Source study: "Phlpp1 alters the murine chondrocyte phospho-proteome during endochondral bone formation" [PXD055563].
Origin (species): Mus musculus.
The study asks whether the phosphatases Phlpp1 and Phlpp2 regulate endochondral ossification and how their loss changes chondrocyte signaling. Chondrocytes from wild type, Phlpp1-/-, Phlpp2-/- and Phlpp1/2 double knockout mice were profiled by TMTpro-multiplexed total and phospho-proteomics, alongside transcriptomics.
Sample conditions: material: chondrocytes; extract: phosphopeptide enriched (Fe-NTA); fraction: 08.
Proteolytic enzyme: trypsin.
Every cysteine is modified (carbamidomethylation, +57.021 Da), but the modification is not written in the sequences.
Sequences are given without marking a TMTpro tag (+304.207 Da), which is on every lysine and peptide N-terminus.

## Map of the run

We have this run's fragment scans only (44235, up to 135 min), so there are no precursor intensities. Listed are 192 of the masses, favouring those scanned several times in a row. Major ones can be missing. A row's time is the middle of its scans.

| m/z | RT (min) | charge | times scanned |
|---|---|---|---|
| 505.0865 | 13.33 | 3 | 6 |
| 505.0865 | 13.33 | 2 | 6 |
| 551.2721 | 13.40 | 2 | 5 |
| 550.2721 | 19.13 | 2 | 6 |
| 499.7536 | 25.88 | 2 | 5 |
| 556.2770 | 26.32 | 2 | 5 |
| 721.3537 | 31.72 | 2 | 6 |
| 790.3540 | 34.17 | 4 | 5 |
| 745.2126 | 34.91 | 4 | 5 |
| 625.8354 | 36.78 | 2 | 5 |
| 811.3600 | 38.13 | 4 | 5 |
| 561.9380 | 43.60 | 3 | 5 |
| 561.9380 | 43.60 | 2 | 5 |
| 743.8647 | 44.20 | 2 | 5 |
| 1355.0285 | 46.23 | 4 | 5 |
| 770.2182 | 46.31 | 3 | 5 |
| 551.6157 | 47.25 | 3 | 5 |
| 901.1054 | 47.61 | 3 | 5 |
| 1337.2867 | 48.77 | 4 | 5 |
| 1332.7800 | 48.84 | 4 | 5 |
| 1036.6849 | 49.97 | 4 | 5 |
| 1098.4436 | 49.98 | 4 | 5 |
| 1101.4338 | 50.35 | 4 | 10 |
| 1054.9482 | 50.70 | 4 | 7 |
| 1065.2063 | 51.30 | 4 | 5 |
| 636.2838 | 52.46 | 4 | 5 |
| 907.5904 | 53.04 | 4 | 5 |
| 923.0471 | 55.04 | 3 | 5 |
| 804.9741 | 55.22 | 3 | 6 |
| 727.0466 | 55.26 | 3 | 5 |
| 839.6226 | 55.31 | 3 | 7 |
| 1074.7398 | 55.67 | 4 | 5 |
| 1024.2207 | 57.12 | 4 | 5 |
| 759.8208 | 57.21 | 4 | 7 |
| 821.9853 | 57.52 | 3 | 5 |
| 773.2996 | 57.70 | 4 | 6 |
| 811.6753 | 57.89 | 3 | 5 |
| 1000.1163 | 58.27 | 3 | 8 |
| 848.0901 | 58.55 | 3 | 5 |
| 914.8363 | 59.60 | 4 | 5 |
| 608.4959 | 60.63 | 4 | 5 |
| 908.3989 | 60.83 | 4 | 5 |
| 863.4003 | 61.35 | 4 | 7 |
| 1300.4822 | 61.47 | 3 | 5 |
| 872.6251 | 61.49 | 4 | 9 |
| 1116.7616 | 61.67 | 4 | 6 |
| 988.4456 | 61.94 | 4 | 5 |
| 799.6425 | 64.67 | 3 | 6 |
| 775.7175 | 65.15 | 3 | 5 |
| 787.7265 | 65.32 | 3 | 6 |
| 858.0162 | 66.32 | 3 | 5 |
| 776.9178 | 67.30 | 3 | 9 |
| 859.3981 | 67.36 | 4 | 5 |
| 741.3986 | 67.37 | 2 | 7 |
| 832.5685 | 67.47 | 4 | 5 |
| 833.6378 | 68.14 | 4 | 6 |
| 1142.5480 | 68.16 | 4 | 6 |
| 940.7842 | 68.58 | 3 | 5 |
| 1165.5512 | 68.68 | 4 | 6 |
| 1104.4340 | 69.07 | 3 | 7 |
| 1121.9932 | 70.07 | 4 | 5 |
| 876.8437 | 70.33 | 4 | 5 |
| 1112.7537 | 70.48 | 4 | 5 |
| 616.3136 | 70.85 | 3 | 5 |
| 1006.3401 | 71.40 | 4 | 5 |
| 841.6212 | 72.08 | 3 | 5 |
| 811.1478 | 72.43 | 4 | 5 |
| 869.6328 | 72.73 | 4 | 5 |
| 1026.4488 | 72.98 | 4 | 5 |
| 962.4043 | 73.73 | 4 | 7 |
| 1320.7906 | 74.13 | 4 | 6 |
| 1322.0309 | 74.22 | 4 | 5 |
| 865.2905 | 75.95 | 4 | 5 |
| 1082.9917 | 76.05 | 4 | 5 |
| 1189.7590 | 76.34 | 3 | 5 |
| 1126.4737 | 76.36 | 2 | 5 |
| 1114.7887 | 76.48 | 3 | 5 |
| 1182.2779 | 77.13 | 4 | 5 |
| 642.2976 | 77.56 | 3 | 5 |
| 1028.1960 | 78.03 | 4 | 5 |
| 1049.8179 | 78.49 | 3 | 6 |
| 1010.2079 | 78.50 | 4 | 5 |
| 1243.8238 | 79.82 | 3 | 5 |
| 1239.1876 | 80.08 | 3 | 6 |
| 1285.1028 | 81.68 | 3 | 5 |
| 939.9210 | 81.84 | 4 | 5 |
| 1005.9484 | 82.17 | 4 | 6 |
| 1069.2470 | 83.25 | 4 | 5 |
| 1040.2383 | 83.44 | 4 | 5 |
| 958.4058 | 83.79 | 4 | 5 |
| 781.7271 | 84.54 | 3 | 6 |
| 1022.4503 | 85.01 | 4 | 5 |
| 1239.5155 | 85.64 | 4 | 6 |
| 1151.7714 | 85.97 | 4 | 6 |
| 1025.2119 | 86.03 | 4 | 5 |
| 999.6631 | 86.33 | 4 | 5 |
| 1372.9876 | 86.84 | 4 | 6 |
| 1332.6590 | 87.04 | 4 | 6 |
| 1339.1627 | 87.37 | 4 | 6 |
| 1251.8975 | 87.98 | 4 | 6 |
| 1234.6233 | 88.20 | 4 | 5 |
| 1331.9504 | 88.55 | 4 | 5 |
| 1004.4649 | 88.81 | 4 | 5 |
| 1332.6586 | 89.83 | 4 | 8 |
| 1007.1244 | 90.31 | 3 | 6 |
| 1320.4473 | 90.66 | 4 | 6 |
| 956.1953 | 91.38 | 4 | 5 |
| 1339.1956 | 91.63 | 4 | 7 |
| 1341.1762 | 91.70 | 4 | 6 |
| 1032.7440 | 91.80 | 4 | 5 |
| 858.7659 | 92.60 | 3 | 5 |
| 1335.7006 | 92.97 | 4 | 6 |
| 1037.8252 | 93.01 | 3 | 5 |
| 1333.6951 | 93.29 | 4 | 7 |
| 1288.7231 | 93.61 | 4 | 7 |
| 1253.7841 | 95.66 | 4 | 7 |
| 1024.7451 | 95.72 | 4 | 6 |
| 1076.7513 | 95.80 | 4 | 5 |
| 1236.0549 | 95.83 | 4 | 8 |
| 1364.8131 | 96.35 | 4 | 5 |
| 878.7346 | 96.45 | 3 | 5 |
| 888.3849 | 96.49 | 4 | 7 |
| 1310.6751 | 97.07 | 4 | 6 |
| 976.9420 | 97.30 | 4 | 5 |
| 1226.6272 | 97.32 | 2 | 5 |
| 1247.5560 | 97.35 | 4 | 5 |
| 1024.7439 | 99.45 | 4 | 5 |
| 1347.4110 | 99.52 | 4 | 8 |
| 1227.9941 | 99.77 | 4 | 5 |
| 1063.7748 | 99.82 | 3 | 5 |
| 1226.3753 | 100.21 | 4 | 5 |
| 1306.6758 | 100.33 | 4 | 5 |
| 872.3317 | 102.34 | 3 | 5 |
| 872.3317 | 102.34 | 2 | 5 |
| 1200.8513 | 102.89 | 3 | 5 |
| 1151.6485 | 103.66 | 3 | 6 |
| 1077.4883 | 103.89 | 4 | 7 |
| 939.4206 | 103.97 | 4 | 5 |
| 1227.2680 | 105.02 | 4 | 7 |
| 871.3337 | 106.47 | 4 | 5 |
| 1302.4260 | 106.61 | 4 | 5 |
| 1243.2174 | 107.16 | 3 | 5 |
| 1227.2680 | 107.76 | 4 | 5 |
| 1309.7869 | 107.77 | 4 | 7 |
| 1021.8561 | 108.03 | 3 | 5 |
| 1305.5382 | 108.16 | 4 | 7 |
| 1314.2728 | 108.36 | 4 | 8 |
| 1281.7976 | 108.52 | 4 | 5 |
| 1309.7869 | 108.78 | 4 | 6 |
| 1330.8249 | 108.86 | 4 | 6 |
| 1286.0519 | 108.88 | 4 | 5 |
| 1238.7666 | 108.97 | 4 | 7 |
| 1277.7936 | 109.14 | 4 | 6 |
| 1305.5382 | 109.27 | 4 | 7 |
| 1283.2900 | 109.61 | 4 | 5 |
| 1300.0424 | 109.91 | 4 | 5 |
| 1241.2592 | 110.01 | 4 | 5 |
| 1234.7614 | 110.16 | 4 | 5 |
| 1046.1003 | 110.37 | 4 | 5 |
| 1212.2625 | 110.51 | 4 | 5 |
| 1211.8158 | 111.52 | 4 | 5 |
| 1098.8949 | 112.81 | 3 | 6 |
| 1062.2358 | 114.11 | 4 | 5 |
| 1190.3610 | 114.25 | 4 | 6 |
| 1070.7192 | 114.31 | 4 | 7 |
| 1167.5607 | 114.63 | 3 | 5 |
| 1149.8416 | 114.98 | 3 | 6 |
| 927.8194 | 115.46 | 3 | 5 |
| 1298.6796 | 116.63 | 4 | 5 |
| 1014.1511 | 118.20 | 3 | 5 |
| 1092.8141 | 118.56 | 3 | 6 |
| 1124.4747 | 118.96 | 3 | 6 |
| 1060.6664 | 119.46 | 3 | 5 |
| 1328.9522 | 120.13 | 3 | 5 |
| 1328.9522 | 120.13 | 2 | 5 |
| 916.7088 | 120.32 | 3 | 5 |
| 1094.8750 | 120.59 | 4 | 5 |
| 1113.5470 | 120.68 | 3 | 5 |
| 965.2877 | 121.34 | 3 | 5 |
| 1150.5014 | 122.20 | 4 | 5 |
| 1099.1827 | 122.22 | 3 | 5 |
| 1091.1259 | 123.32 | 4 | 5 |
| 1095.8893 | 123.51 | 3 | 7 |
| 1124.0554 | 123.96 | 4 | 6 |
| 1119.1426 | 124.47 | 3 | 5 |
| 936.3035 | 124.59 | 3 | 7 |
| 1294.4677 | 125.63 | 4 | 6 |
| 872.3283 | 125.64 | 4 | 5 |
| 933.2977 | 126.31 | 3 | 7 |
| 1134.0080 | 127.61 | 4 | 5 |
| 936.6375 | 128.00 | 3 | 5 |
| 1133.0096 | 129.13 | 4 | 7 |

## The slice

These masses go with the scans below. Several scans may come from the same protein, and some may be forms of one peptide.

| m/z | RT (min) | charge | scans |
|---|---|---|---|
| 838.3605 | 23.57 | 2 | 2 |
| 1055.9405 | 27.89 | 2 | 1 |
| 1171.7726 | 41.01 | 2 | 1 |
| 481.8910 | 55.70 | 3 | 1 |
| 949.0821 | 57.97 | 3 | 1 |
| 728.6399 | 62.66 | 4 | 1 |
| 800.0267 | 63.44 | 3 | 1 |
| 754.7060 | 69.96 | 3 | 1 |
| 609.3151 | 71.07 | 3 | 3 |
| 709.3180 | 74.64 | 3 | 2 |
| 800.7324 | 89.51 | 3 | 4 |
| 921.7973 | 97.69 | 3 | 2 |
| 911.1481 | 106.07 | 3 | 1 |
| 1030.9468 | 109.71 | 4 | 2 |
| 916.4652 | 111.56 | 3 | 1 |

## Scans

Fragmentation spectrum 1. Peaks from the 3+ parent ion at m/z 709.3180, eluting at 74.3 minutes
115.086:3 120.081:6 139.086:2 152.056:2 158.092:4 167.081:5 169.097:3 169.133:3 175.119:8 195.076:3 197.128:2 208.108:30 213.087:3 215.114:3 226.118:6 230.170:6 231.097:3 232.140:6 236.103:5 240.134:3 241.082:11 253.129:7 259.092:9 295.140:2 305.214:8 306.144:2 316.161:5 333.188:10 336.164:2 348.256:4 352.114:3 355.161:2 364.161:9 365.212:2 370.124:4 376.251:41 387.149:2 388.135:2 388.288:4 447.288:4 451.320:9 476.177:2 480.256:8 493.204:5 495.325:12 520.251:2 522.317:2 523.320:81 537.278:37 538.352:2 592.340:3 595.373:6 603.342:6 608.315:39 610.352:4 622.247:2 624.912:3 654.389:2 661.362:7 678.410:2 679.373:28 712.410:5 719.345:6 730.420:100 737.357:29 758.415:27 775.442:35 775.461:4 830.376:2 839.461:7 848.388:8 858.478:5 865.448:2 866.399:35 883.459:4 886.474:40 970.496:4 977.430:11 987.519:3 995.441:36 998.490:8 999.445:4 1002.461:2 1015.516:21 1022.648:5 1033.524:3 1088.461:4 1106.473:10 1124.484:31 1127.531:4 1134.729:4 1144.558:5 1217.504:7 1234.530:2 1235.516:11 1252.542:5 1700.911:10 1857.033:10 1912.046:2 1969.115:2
Candidate: AFSS[Phospho]PQEEEEAGFTGR - very strong
Protein: Elongin-A (Eloa, Q8CB77)
Marked peaks: {"b2": 523.320, "b1": 376.251, "y6": 608.315, "y5": 537.278, "y9": 995.441, "y8": 866.399, "y10": 1124.484, "y7": 737.357, "b4-H3PO4": 679.373, "a2": 495.325, "EE-H2O internal": 241.082, "y9-H2O": 977.430, "y11-NH3": 1235.516, "y10-H2O": 1106.473, "y3": 333.188, "EE internal": 259.092, "y8-H2O": 848.388, "y1": 175.119, "cleaved tag": 305.214, "y4": 480.256, "y2": 232.140, "PQ internal": 226.118, "F immonium": 120.081, "y7-H2O": 719.345, "y11": 1252.542, "y3-NH3": 316.161, "EEE-H2O internal": 370.124, "b3": 610.352, "a1": 348.256, "y1-NH3": 158.092, "EE-CO internal": 231.097, "y2-NH3": 215.114, "b7-H3PO4": 1033.524, "b3-H2O": 592.340, "PQE internal": 355.161, "b6": 1002.461, "EEE internal": 388.135, "QEE internal": 387.149, "y5-NH3": 520.251, "y11-H2O": 1234.530, "GFT internal": 306.144}

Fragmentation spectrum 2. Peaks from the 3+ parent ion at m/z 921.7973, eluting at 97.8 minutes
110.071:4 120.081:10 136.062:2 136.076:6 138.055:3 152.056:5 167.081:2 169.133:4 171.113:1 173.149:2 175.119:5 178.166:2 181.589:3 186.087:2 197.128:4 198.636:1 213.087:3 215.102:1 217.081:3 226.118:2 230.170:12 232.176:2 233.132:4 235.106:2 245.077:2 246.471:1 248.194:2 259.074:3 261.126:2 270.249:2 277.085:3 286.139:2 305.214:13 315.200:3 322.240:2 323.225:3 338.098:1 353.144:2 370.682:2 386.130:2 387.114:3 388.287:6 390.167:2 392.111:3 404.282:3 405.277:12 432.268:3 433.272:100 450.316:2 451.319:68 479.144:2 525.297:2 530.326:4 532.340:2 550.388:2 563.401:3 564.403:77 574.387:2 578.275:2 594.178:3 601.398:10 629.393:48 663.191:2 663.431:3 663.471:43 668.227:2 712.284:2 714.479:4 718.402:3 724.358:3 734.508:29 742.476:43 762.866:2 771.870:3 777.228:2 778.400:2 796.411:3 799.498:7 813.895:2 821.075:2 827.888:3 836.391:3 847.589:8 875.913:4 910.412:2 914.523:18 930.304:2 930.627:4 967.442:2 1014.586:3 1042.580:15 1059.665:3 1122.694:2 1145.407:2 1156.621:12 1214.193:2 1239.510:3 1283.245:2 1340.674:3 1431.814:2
Candidate: QPVIGDQNSDS[Phospho]DEM[Oxidation]LAVLK - weak or QPVIGDQNS[Phospho]DSDEM[Oxidation]LAVLK - weak
Protein: Transcriptional regulator ATRX (Atrx, Q61687)
Marked peaks for the leading candidate: {"b1": 433.272, "y2": 564.403, "y1": 451.319, "b3": 629.393, "b4": 742.476, "y3": 663.471, "y4": 734.508, "b6": 914.523, "b7": 1042.580, "cleaved tag": 305.214, "b8": 1156.621, "a1": 405.277, "a3": 601.398, "y5": 847.589, "b5": 799.498, "b2": 530.326, "M[Oxidation]L-CO internal": 233.132, "y6-CH4SO": 930.627, "PV internal": 197.128, "PV-CO internal": 169.133, "a4": 714.479, "DEM[Oxidation] internal": 392.111, "EM[Oxidation]-H2O internal": 259.074, "EM[Oxidation] internal": 277.085, "y7-CH4SO": 1059.665, "DE-CO internal": 217.081, "a7": 1014.586, "b10-H2O": 1340.674, "M[Oxidation]L internal": 261.126, "DE internal": 245.077, "EM[Oxidation]L internal": 390.167, "IGD internal": 286.139, "IG internal": 171.113}

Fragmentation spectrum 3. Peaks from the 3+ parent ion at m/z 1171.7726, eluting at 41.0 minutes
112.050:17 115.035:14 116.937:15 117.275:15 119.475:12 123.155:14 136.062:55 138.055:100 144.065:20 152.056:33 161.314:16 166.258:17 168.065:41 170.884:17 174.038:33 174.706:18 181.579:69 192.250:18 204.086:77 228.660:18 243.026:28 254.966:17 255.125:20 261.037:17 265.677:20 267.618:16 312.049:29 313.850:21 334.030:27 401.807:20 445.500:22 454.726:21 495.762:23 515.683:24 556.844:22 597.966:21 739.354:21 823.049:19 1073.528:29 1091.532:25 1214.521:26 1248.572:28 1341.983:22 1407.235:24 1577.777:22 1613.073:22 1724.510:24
Candidate: no confident match

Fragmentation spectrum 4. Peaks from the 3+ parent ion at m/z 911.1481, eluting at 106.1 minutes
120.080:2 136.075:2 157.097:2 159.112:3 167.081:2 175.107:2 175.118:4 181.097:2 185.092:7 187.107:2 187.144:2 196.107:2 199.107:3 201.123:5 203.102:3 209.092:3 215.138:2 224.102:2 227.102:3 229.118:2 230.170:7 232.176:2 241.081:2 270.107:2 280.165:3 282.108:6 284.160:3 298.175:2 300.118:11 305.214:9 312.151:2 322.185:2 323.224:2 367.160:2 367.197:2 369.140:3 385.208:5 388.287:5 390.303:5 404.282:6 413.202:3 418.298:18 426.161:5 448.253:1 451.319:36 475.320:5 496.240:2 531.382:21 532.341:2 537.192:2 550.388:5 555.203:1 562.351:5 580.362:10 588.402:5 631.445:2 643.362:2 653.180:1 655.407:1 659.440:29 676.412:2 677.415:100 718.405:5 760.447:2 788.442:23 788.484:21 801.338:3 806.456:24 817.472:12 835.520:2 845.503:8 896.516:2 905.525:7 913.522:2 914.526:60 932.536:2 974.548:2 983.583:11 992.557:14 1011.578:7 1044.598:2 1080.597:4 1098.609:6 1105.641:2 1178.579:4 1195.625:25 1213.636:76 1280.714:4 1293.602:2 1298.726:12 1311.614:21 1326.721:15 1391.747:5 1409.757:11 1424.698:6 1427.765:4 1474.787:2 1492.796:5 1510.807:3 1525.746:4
Candidate: LLQEGS[Phospho]PSDITTLSVEPEK - strong or LLQEGSPS[Phospho]DITTLSVEPEK - very weak
Protein: Nuclear receptor coactivator 1 (Ncoa1, P70365)
Marked peaks for the leading candidate: {"y3": 677.415, "b9-H3PO4": 1213.636, "b6-H3PO4": 914.526, "y1": 451.319, "b3": 659.440, "y4": 806.456, "y4-H2O": 788.442, "b2": 531.382, "b4": 788.484, "b9": 1311.614, "b1": 418.298, "b10-H3PO4": 1326.721, "y6": 992.557, "PSD internal": 300.118, "y2": 580.362, "cleaved tag": 305.214, "b5": 845.503, "b7-H3PO4": 1011.578, "PS internal": 185.092, "y5": 905.525, "b8-H3PO4": 1098.609, "b10": 1424.698, "PSD-H2O internal": 282.108, "y2-H2O": 562.351, "LS internal": 201.123, "a1": 390.303, "b8-H2O": 1178.579, "b11-H3PO4": 1427.765, "b11": 1525.746, "EP-CO internal": 199.107, "PSDI internal": 413.202, "EP-H2O internal": 209.092, "EP internal": 227.102, "SV-CO internal": 159.112, "TT internal": 203.102, "y6-H2O": 974.548, "SV internal": 187.107, "a3": 631.445, "IT-CO internal": 187.144, "PS-H2O internal": 167.081, "DI internal": 229.118, "y7": 1105.641, "b9-H2O": 1293.602, "PS-CO internal": 157.097, "TT-CO internal": 175.107, "IT internal": 215.138}

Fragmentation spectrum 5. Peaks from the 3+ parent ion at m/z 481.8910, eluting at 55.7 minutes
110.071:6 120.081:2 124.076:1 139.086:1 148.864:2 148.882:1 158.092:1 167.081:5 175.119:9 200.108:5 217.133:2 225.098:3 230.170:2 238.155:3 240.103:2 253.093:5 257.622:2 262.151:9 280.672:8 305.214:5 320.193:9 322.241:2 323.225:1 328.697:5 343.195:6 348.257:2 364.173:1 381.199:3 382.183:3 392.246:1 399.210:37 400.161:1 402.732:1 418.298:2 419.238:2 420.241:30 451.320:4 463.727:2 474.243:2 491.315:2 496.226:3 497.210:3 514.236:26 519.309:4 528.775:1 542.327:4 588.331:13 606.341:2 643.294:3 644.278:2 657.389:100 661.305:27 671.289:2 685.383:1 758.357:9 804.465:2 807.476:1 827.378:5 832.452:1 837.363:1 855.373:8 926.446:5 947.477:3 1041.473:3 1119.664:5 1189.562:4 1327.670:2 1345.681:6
Candidate: DVS[Phospho]PFDHSR - very strong
Protein: Tyrosine-protein phosphatase non-receptor type 1 (Ptpn1, P35821)
Marked peaks: {"y3": 399.210, "b1": 420.241, "y5": 661.305, "y4": 514.236, "b3-H3PO4": 588.331, "y1": 175.119, "y6": 758.357, "y2": 262.151, "H immonium": 110.071, "y3^2": 200.108, "y8-H3PO4": 926.446, "cleaved tag": 305.214, "y7-H3PO4": 827.378, "DH internal": 253.093, "b2": 519.309, "y5-H2O": 643.294, "y3-NH3": 382.183, "b6-H3PO4": 947.477, "y4-NH3": 497.210, "y3-H2O": 381.199, "y4-H2O": 496.226, "HS internal": 225.098, "y8-H3PO4^2": 463.727, "y5-NH3": 644.278, "y4^2": 257.622, "a2": 491.315, "F immonium": 120.081, "a1": 392.246, "y1-NH3": 158.092, "FDH internal": 400.161, "b5-H3PO4": 832.452, "b4-H3PO4": 685.383}

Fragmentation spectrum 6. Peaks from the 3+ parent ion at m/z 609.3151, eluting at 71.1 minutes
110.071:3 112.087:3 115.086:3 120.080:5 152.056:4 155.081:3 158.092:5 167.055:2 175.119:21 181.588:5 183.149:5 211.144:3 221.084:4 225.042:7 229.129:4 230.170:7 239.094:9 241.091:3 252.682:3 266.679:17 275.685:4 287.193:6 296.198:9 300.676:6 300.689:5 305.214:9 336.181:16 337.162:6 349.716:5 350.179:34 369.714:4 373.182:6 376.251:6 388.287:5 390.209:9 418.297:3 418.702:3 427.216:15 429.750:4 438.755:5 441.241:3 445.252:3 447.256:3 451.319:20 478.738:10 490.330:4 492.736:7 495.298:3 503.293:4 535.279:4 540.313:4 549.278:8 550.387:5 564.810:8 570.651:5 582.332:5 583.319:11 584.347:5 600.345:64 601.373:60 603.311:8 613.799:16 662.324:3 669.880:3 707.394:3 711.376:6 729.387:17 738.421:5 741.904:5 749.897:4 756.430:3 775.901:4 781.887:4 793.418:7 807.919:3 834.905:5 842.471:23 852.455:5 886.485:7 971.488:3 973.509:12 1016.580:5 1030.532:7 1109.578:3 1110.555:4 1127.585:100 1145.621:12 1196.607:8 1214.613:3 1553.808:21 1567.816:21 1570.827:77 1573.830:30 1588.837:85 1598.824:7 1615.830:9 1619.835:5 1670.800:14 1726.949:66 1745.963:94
Candidate: CYNIELMLFYR - strong
Protein: X-linked interleukin-1 receptor accessory protein-like 2 (Il1rapl2, Q9ERS6)
Marked peaks: {"y6": 842.471, "y1": 175.119, "y5": 729.387, "cleaved tag": 305.214, "p-H2O^3": 603.311, "y1-NH3": 158.092, "F immonium": 120.080, "y7": 971.488, "R-NH3 immonium": 112.087}

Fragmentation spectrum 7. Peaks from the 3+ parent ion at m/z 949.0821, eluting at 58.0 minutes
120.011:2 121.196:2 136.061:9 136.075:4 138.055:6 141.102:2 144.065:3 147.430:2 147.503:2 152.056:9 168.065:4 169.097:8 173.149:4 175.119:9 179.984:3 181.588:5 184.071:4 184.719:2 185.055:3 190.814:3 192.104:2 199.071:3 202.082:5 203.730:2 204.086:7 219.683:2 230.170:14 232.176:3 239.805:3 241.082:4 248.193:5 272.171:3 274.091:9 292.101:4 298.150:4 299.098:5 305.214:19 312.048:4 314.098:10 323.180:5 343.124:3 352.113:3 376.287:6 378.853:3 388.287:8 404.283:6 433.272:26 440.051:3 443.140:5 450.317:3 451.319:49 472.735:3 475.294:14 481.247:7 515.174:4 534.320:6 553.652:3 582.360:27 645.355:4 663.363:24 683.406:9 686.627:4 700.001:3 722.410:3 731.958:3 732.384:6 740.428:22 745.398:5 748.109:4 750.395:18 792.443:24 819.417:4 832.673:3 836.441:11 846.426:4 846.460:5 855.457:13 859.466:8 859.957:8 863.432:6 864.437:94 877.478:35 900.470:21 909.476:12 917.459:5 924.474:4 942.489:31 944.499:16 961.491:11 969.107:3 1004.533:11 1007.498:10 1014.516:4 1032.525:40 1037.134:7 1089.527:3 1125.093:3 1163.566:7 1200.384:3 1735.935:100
Candidate: QTESNPAMS[Phospho]NSDEESNGTMK - very weak or QTESNPAMSNS[Phospho]DEESNGTMK - very weak or QTESNPAMSNSDEES[Phospho]NGTMK - very weak
Protein: Transcriptional regulator ATRX (Atrx, Q61687)
Marked peaks for the leading candidate: {"b5": 864.437, "y1": 451.319, "b7": 1032.525, "y2": 582.360, "b1": 433.272, "b3": 663.363, "y4": 740.428, "cleaved tag": 305.214, "b4": 750.395, "b6": 961.491, "a5": 836.441, "a7": 1004.533, "y3": 683.406, "b8": 1163.566, "b4-H2O": 732.384, "b2": 534.320, "b5-H2O": 846.426, "b7-H2O": 1014.516, "y6-NH3": 924.474, "b3-H2O": 645.355}

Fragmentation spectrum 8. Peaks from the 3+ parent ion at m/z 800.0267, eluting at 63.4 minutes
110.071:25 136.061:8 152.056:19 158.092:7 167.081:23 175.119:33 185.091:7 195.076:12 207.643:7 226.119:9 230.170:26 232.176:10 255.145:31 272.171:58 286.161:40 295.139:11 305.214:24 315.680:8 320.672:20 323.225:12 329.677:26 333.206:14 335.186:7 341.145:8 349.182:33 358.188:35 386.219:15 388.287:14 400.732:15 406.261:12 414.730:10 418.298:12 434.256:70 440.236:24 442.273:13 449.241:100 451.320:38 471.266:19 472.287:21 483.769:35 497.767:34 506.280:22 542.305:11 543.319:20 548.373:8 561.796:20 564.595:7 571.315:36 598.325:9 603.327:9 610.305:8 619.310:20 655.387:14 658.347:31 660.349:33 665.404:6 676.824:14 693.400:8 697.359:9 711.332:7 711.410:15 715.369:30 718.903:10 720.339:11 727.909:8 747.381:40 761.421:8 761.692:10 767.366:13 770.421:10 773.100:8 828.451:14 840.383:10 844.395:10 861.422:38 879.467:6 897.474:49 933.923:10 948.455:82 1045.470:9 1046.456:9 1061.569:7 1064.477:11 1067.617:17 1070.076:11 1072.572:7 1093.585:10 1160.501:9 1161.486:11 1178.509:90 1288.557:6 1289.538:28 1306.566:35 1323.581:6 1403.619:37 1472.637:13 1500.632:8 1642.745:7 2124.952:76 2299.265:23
Candidate: EHSGLS[Phospho]PQDDSNSGMSIPR - very strong
Protein: Nuclear receptor coactivator 1 (Ncoa1, P70365)
Marked peaks: {"b6-H3PO4^2": 449.241, "y11": 1178.509, "y9": 948.455, "b1": 434.256, "y2": 272.171, "b6-H3PO4": 897.474, "y7": 747.381, "b2^2": 286.161, "y8": 861.422, "y13": 1403.619, "b2": 571.315, "b4^2": 358.188, "y12": 1306.566, "b7-H3PO4^2": 497.767, "b4-H2O^2": 349.182, "y6": 660.349, "y1": 175.119, "b3": 658.347, "y2-NH3": 255.145, "b4": 715.369, "y12-NH3": 1289.538, "b3^2": 329.677, "H immonium": 110.071, "cleaved tag": 305.214, "y4": 472.287, "b3-H2O^2": 320.672, "b9-H3PO4^2": 619.310, "b8-H3PO4^2": 561.796, "a2": 543.319, "b10-H3PO4^2": 676.824, "b5": 828.451, "p-H3PO4^3": 767.366, "y14-H3PO4": 1472.637, "a1": 406.261, "b11-H3PO4^2": 720.339, "y11-NH3": 1161.486, "b5^2": 414.730, "y18-H3PO4^2": 933.923, "y8-NH3": 844.395, "y10-NH3": 1046.456, "y5": 603.327, "PQ internal": 226.119, "y11-H2O": 1160.501, "y10-H2O": 1045.470, "b4-H2O": 697.359, "PQD internal": 341.145, "y16-H3PO4": 1642.745, "y1-NH3": 158.092, "y12-H2O": 1288.557}

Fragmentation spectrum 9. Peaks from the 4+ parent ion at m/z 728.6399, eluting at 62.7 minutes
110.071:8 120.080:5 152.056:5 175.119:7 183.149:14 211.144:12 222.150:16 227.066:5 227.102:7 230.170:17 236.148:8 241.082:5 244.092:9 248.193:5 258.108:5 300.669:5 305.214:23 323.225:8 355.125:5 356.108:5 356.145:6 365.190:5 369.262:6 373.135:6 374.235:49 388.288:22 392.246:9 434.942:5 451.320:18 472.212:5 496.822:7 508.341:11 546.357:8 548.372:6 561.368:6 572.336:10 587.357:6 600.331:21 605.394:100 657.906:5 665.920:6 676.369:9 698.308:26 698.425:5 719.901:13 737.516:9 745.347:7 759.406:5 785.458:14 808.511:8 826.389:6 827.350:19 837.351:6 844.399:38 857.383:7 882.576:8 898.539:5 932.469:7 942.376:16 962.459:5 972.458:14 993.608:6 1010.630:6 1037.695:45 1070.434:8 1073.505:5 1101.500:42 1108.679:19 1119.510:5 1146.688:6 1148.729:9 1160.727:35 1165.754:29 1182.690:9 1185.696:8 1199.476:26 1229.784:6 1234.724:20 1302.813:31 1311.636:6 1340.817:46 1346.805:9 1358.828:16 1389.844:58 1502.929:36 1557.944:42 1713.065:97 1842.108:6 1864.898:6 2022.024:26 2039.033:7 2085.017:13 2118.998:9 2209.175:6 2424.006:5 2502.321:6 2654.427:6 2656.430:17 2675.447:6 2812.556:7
Candidate: S[Phospho]PEEDQEPIISHQKPGK - very strong
Protein: Elongin-A (Eloa, Q8CB77)
Marked peaks: {"y3": 605.394, "y10": 1713.065, "y7": 1389.844, "y4": 1037.695, "b7-H3PO4": 1101.500, "b5-H3PO4": 844.399, "y8": 1502.929, "y6": 1302.813, "y5": 1165.754, "b3": 698.308, "b7": 1199.476, "cleaved tag": 305.214, "b3-H3PO4": 600.331, "b4": 827.350, "y1": 451.320, "b5": 942.376, "PI-CO internal": 183.149, "SHQK internal": 785.458, "b6-H3PO4": 972.458, "PI internal": 211.144, "y2": 508.341, "DQ internal": 244.092, "y5-NH3": 1148.729, "b6": 1070.434, "H immonium": 110.071, "y9^2": 808.511, "PE internal": 227.102, "b14-H3PO4": 2209.175, "EDQ internal": 373.135, "b9-H3PO4": 1311.636, "QK internal": 561.368, "PEE internal": 356.145, "y11": 1842.108, "EDQ-H2O internal": 355.125, "QE internal": 258.108, "HQK internal": 698.425, "b1": 472.212, "y6^3": 434.942}

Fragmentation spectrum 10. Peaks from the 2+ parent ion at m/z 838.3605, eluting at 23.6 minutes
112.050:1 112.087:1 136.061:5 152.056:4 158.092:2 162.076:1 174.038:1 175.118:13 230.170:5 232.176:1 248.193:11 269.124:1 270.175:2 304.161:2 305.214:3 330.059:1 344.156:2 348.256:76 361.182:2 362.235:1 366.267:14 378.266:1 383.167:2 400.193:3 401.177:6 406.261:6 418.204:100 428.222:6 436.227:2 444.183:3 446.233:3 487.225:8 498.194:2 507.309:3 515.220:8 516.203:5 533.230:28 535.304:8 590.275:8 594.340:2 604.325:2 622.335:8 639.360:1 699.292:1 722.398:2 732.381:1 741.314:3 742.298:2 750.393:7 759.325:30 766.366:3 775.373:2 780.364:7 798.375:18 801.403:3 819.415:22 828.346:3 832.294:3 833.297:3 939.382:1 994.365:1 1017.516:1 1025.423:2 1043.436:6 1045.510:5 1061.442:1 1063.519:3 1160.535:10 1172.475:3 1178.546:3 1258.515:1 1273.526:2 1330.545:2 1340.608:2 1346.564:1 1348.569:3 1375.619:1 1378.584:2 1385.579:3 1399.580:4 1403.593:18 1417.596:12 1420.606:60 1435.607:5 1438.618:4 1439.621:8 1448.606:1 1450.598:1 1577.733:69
Candidate: TESQS[Phospho]PEN[Deamidated]GGER - strong
Protein: Chromodomain-helicase-DNA-binding protein 9 (Chd9, Q8BYH8)
Marked peaks: {"y4": 418.204, "y7": 759.325, "y5": 533.230, "b5-H3PO4": 819.415, "y1": 175.118, "b8-H3PO4": 1160.535, "b2": 535.304, "b3": 622.335, "y5-H2O": 515.220, "b4": 750.393, "b1": 406.261, "y4-NH3": 401.177, "y10-H3PO4": 1043.436, "y5-NH3": 516.203, "b7-H3PO4": 1045.510, "cleaved tag": 305.214, "y11-H3PO4": 1172.475, "y8-H3PO4": 828.346, "y7-H2O": 741.314, "a2": 507.309, "y4-H2O": 400.193, "a4": 722.398, "y7-NH3": 742.298, "a3": 594.340, "y1-NH3": 158.092, "y3": 361.182, "b3-H2O": 604.325, "y3-NH3": 344.156, "y2": 304.161, "b4-H2O": 732.381, "b8": 1258.515, "R-NH3 immonium": 112.087, "a1": 378.266}

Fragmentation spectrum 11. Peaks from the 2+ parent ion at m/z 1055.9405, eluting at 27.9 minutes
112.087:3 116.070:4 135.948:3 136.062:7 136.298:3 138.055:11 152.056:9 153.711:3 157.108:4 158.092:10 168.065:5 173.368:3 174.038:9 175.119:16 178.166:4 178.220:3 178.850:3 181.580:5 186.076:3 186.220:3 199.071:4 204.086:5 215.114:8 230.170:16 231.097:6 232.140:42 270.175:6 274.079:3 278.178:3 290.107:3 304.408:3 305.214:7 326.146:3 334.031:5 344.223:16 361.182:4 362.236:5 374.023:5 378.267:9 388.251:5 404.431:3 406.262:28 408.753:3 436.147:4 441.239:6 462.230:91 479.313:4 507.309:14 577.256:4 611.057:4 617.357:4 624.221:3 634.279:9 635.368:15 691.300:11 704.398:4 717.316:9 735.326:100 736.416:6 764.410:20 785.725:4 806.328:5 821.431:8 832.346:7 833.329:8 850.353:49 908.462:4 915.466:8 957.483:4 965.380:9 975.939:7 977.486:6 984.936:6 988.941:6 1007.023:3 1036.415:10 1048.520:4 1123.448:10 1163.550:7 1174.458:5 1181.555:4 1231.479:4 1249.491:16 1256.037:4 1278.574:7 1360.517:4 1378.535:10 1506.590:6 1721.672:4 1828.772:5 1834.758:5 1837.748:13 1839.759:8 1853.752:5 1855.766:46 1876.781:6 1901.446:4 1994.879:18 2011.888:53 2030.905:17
Candidate: TTQEGS[Phospho]SADDTGDTEGR - weak or TTQEGSS[Phospho]ADDTGDTEGR - weak
Protein: Transcriptional regulator ATRX (Atrx, Q61687)
Marked peaks for the leading candidate: {"y7": 735.326, "y4": 462.230, "y8": 850.353, "y2": 232.140, "b1": 406.262, "b4": 764.410, "y1": 175.119, "y13-H3PO4": 1249.491, "b3": 635.368, "b2": 507.309, "y11": 1123.448, "y1-NH3": 158.092, "y14-H3PO4": 1378.535, "y10": 1036.415, "y6": 634.279, "a1": 378.267, "y9": 965.380, "y7-H2O": 717.316, "y8-NH3": 833.329, "b5": 821.431, "y2-NH3": 215.114, "b10-H3PO4": 1278.574, "y8-H2O": 832.346, "b9-H3PO4": 1163.550, "cleaved tag": 305.214, "a4": 736.416, "b7-H3PO4": 977.486, "y15-H3PO4": 1506.590, "TE internal": 231.097, "y1-H2O": 157.108, "y3": 361.182, "a2": 479.313, "b8-H3PO4": 1048.520, "y5": 577.256, "b3-H2O": 617.357, "R-NH3 immonium": 112.087}

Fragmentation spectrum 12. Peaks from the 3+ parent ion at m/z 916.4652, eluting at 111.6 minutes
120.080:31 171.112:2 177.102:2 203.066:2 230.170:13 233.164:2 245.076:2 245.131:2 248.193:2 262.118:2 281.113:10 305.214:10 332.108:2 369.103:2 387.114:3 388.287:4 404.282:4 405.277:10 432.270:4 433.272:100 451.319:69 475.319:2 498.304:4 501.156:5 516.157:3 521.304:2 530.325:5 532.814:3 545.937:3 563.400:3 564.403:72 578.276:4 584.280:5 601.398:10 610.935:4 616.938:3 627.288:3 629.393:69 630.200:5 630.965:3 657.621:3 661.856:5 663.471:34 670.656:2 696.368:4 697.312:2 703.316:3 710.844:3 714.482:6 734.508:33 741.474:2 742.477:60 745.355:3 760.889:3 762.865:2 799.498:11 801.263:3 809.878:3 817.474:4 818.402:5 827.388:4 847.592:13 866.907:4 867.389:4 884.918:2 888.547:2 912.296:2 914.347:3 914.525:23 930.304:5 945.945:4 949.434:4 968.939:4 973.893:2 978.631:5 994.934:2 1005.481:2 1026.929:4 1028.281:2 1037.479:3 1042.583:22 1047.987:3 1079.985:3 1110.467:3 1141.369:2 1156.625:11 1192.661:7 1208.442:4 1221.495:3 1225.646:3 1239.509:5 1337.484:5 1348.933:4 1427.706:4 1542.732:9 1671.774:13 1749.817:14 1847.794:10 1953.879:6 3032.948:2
Candidate: QPVIGDQNS[Phospho]DSDEMLAVLK - weak or QPVIGDQNSDS[Phospho]DEMLAVLK - weak
Protein: Transcriptional regulator ATRX (Atrx, Q61687)
Marked peaks for the leading candidate: {"b1": 433.272, "y2": 564.403, "b3": 629.393, "y1": 451.319, "b4": 742.477, "y3": 663.471, "y4": 734.508, "b6": 914.525, "b7": 1042.583, "b13-H3PO4": 1671.774, "y5": 847.592, "b5": 799.498, "b8": 1156.625, "a3": 601.398, "cleaved tag": 305.214, "a1": 405.277, "b12-H3PO4": 1542.732, "a4": 714.482, "b2": 530.325, "y6": 978.631, "b11-H3PO4": 1427.706, "b9-H3PO4": 1225.646, "DE internal": 245.076, "ML internal": 245.131, "DS internal": 203.066, "SDE internal": 332.108, "IG internal": 171.112}

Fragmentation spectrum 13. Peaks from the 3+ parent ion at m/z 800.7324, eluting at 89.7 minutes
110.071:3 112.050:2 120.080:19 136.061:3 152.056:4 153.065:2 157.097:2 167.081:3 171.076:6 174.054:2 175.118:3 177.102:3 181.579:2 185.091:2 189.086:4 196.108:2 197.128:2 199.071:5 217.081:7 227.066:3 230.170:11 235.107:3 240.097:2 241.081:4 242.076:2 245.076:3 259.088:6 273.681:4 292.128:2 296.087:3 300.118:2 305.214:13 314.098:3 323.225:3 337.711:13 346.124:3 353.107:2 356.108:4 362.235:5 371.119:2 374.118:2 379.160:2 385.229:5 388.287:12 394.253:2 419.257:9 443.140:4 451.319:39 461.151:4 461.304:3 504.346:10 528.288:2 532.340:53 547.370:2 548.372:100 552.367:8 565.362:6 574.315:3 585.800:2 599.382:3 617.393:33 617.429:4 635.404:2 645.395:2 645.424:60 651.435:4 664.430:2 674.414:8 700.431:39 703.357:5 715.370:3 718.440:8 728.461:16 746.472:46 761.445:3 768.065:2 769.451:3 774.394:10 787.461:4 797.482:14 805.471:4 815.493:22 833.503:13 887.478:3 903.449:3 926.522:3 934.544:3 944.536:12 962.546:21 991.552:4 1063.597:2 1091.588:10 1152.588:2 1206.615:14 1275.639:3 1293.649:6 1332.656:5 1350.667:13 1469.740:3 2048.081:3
Candidate: GGLLTSEEDSGFSTS[Phospho]PK - strong
Protein: Zinc finger protein 148 (Znf148, Q61624)
Marked peaks: {"y2": 548.372, "b4": 645.424, "b3": 532.340, "b5": 746.472, "y1": 451.319, "y3-H3PO4": 617.393, "b6-H2O": 815.493, "b7": 962.546, "F immonium": 120.080, "b5-H2O": 728.461, "b9": 1206.615, "b11": 1350.667, "b6": 833.503, "cleaved tag": 305.214, "b7-H2O": 944.536, "b8": 1091.588, "a3": 504.346, "b2": 419.257, "y4-H3PO4": 718.440, "SE internal": 217.081, "b10": 1293.649, "TS-H2O internal": 171.076, "b1": 362.235, "SE-H2O internal": 199.071, "b11-H2O": 1332.656, "TS internal": 189.086, "a4": 617.429, "EED-H2O internal": 356.108, "SEED internal": 461.151, "y5-H3PO4": 805.471, "ED-H2O internal": 227.066, "SEE internal": 346.124, "FS internal": 235.107, "y5": 903.449, "b10-H2O": 1275.639, "y3": 715.370, "ED internal": 245.076, "SGF internal": 292.128, "a8": 1063.597, "p-H3PO4^3": 768.065, "SGFS internal": 379.160, "EED internal": 374.118}

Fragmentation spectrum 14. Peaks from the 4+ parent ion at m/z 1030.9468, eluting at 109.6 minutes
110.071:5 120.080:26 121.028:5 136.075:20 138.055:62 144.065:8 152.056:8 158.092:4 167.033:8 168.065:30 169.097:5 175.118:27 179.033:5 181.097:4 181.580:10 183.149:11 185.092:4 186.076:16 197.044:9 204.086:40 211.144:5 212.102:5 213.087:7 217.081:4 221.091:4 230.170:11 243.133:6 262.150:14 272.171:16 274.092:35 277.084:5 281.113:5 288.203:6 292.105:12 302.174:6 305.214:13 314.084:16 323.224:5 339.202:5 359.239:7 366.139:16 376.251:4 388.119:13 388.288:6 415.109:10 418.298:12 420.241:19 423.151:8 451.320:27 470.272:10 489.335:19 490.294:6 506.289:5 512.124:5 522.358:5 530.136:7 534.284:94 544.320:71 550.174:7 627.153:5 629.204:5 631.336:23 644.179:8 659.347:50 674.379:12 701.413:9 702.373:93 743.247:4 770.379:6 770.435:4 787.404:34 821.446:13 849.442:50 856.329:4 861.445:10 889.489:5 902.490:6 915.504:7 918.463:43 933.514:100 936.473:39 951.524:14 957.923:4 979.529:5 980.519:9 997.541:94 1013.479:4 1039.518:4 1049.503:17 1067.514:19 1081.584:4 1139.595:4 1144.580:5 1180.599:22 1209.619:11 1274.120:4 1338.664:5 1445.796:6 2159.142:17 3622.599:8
Candidate: DNPAFSMLNDS[Phospho]DDDVIYGSDYEEM[Oxidation]PLQN[Deamidated]GQAIR - strong
Protein: Transmembrane protein 181A (Tmem181a, A0A338P7C9)
Marked peaks: {"b2": 534.284, "y9": 997.541, "b4": 702.373, "y5": 544.320, "b5": 849.442, "y6": 659.347, "b6-H2O": 918.463, "b6": 936.473, "y7": 787.404, "y1": 175.118, "F immonium": 120.080, "b3": 631.336, "b8": 1180.599, "Y immonium": 136.075, "b1": 420.241, "b7": 1067.514, "b7-H2O": 1049.503, "cleaved tag": 305.214, "a5": 821.446, "a4": 674.379, "PL-CO internal": 183.149, "y11-CH4SO": 1209.619, "y4-NH3": 470.272, "y9-NH3": 980.519, "YGSD internal": 423.151, "y3": 359.239, "y7-NH3": 770.379, "y2": 288.203, "NP internal": 212.102, "PL internal": 211.144, "PA internal": 169.097, "EM[Oxidation] internal": 277.084, "PLQ internal": 339.202, "a2": 506.289, "y12-CH4SO": 1338.664, "y10": 1144.580, "y1-NH3": 158.092, "a7": 1039.518, "YG internal": 221.091}

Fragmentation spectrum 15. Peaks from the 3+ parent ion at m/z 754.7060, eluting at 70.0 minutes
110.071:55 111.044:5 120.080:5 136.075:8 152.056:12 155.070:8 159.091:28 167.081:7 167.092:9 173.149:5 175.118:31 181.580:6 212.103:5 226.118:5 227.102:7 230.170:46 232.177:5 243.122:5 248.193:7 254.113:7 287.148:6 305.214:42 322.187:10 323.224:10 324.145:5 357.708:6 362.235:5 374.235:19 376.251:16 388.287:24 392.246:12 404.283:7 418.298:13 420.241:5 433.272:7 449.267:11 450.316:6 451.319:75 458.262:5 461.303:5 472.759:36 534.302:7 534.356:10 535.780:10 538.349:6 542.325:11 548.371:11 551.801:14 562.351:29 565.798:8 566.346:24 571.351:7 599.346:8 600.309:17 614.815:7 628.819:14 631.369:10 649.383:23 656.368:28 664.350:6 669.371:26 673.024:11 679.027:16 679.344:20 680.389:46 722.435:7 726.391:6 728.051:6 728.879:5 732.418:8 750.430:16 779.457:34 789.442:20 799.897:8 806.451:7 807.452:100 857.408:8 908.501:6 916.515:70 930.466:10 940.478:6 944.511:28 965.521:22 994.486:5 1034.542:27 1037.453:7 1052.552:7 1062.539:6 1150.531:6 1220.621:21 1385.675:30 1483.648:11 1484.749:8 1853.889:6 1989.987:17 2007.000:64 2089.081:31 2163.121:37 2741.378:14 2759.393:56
Candidate: SGLSTGHWS[Phospho]GEVNDK - very strong
Protein: Alpha-(1,6)-fucosyltransferase (Fut8, Q9WTS2)
Marked peaks: {"b6": 807.452, "y1": 451.319, "a7": 916.515, "H immonium": 110.071, "y3": 680.389, "cleaved tag": 305.214, "b7^2": 472.759, "y4": 779.457, "b11-H3PO4": 1385.675, "b3": 562.351, "b7": 944.511, "W immonium": 159.091, "y7-H3PO4": 1034.542, "y2": 566.346, "b4": 649.383, "y6": 965.521, "y8-H3PO4": 1220.621, "y9-H3PO4^2": 679.344, "b6-H2O": 789.442, "b9-H3PO4^2": 600.309, "b5": 750.430, "b10-H3PO4^2": 628.819, "b1": 392.246, "b2": 449.267, "b11": 1483.648, "b4-H2O": 631.369, "a3": 534.356, "b14-H3PO4^2": 857.408, "b5-H2O": 732.418, "b8^2": 565.798, "b12-H3PO4": 1484.749, "b13-H3PO4^2": 799.897, "a5": 722.435, "y5": 908.501, "HW internal": 324.145}

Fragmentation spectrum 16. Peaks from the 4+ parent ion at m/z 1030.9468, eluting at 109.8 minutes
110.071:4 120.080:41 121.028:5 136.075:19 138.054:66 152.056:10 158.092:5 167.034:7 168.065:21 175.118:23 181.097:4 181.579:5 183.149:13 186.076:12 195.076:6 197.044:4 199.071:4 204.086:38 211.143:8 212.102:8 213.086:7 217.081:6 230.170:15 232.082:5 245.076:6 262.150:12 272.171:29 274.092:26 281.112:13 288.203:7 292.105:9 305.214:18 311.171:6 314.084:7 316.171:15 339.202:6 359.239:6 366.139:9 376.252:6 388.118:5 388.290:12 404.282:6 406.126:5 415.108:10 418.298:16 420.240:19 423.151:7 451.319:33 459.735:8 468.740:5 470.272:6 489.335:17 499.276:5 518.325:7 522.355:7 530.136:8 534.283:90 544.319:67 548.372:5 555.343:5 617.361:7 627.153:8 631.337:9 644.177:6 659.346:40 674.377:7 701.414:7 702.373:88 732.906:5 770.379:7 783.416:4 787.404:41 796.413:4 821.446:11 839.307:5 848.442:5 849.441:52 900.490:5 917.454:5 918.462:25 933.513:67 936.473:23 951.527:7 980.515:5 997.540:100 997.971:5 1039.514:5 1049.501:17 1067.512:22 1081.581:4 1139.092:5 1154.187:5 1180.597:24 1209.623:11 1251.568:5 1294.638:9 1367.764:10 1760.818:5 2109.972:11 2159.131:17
Same precursor as scan 14 and at about the same time. Recurring here: that scan's b8, y1, y2, y3, y5, y6, y7 and y9.
Candidate: DNPAFSMLNDS[Phospho]DDDVIYGSDYEEM[Oxidation]PLQN[Deamidated]GQAIR - strong
Protein: Transmembrane protein 181A (Tmem181a, A0A338P7C9)
Marked peaks: {"y9": 997.540, "b2": 534.283, "b4": 702.373, "y5": 544.319, "b5": 849.441, "y7": 787.404, "F immonium": 120.080, "y6": 659.346, "b6-H2O": 918.462, "b8": 1180.597, "b6": 936.473, "y1": 175.118, "b7": 1067.512, "Y immonium": 136.075, "b1": 420.240, "cleaved tag": 305.214, "b7-H2O": 1049.501, "PL-CO internal": 183.149, "y11-CH4SO": 1209.623, "a5": 821.446, "b3": 631.337, "b9": 1294.638, "NP internal": 212.102, "PL internal": 211.143, "a4": 674.377, "YGSD internal": 423.151, "y2": 288.203, "y7-NH3": 770.379, "y3": 359.239, "y4-NH3": 470.272, "PLQ internal": 339.202, "a7": 1039.514, "y9^2": 499.276, "y8": 900.490, "EEM[Oxidation]-H2O internal": 388.118, "EEM[Oxidation] internal": 406.126, "y1-NH3": 158.092, "y9-NH3": 980.515}

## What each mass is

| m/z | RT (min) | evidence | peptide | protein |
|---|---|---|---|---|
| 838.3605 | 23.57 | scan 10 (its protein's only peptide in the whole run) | TESQS[Phospho]PEN[Deamidated]GGER | Chd9 (rests on one peptide) |
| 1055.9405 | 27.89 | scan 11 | TTQEGS[Phospho]SADDTGDTEGR (site uncertain) | Atrx |
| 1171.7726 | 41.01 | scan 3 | no label | - |
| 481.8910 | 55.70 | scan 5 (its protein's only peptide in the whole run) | DVS[Phospho]PFDHSR | Ptpn1 (rests on one peptide) |
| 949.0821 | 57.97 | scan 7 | QTESNPAMS[Phospho]NSDEESNGTMK (site uncertain) | Atrx |
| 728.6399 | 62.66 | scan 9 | S[Phospho]PEEDQEPIISHQKPGK | Eloa |
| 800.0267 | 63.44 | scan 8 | EHSGLS[Phospho]PQDDSNSGMSIPR | Ncoa1 |
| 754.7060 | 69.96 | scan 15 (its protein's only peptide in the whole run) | SGLSTGHWS[Phospho]GEVNDK | Fut8 (rests on one peptide) |
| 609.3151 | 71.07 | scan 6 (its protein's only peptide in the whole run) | CYNIELMLFYR | Il1rapl2 (rests on one peptide) |
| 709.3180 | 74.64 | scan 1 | AFSS[Phospho]PQEEEEAGFTGR | Eloa |
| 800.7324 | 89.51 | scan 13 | GGLLTSEEDSGFSTS[Phospho]PK | Znf148 |
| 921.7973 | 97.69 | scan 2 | QPVIGDQNSDS[Phospho]DEM[Oxidation]LAVLK (site uncertain) | Atrx |
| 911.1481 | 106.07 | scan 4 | LLQEGS[Phospho]PSDITTLSVEPEK (site uncertain) | Ncoa1 |
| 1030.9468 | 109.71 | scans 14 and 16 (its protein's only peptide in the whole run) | DNPAFSMLNDS[Phospho]DDDVIYGSDYEEM[Oxidation]PLQN[Deamidated]GQAIR | Tmem181a (rests on one peptide) |
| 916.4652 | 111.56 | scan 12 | QPVIGDQNS[Phospho]DSDEMLAVLK (site uncertain) | Atrx |

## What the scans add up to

- Scans 1 and 9: 2 peptides of Elongin-A (Eloa, Q8CB77). These scans cover residues 195-211 and 512-527 of its 773 residues.
- Scans 2, 7, 11 and 12: 3 peptides of Transcriptional regulator ATRX (Atrx, Q61687). These scans cover residues 655-674, 709-727 and 849-865 of its 2476 residues.
- Scans 4 and 8: 2 peptides of Nuclear receptor coactivator 1 (Ncoa1, P70365). These scans cover residues 367-385 and 697-715 of its 1447 residues.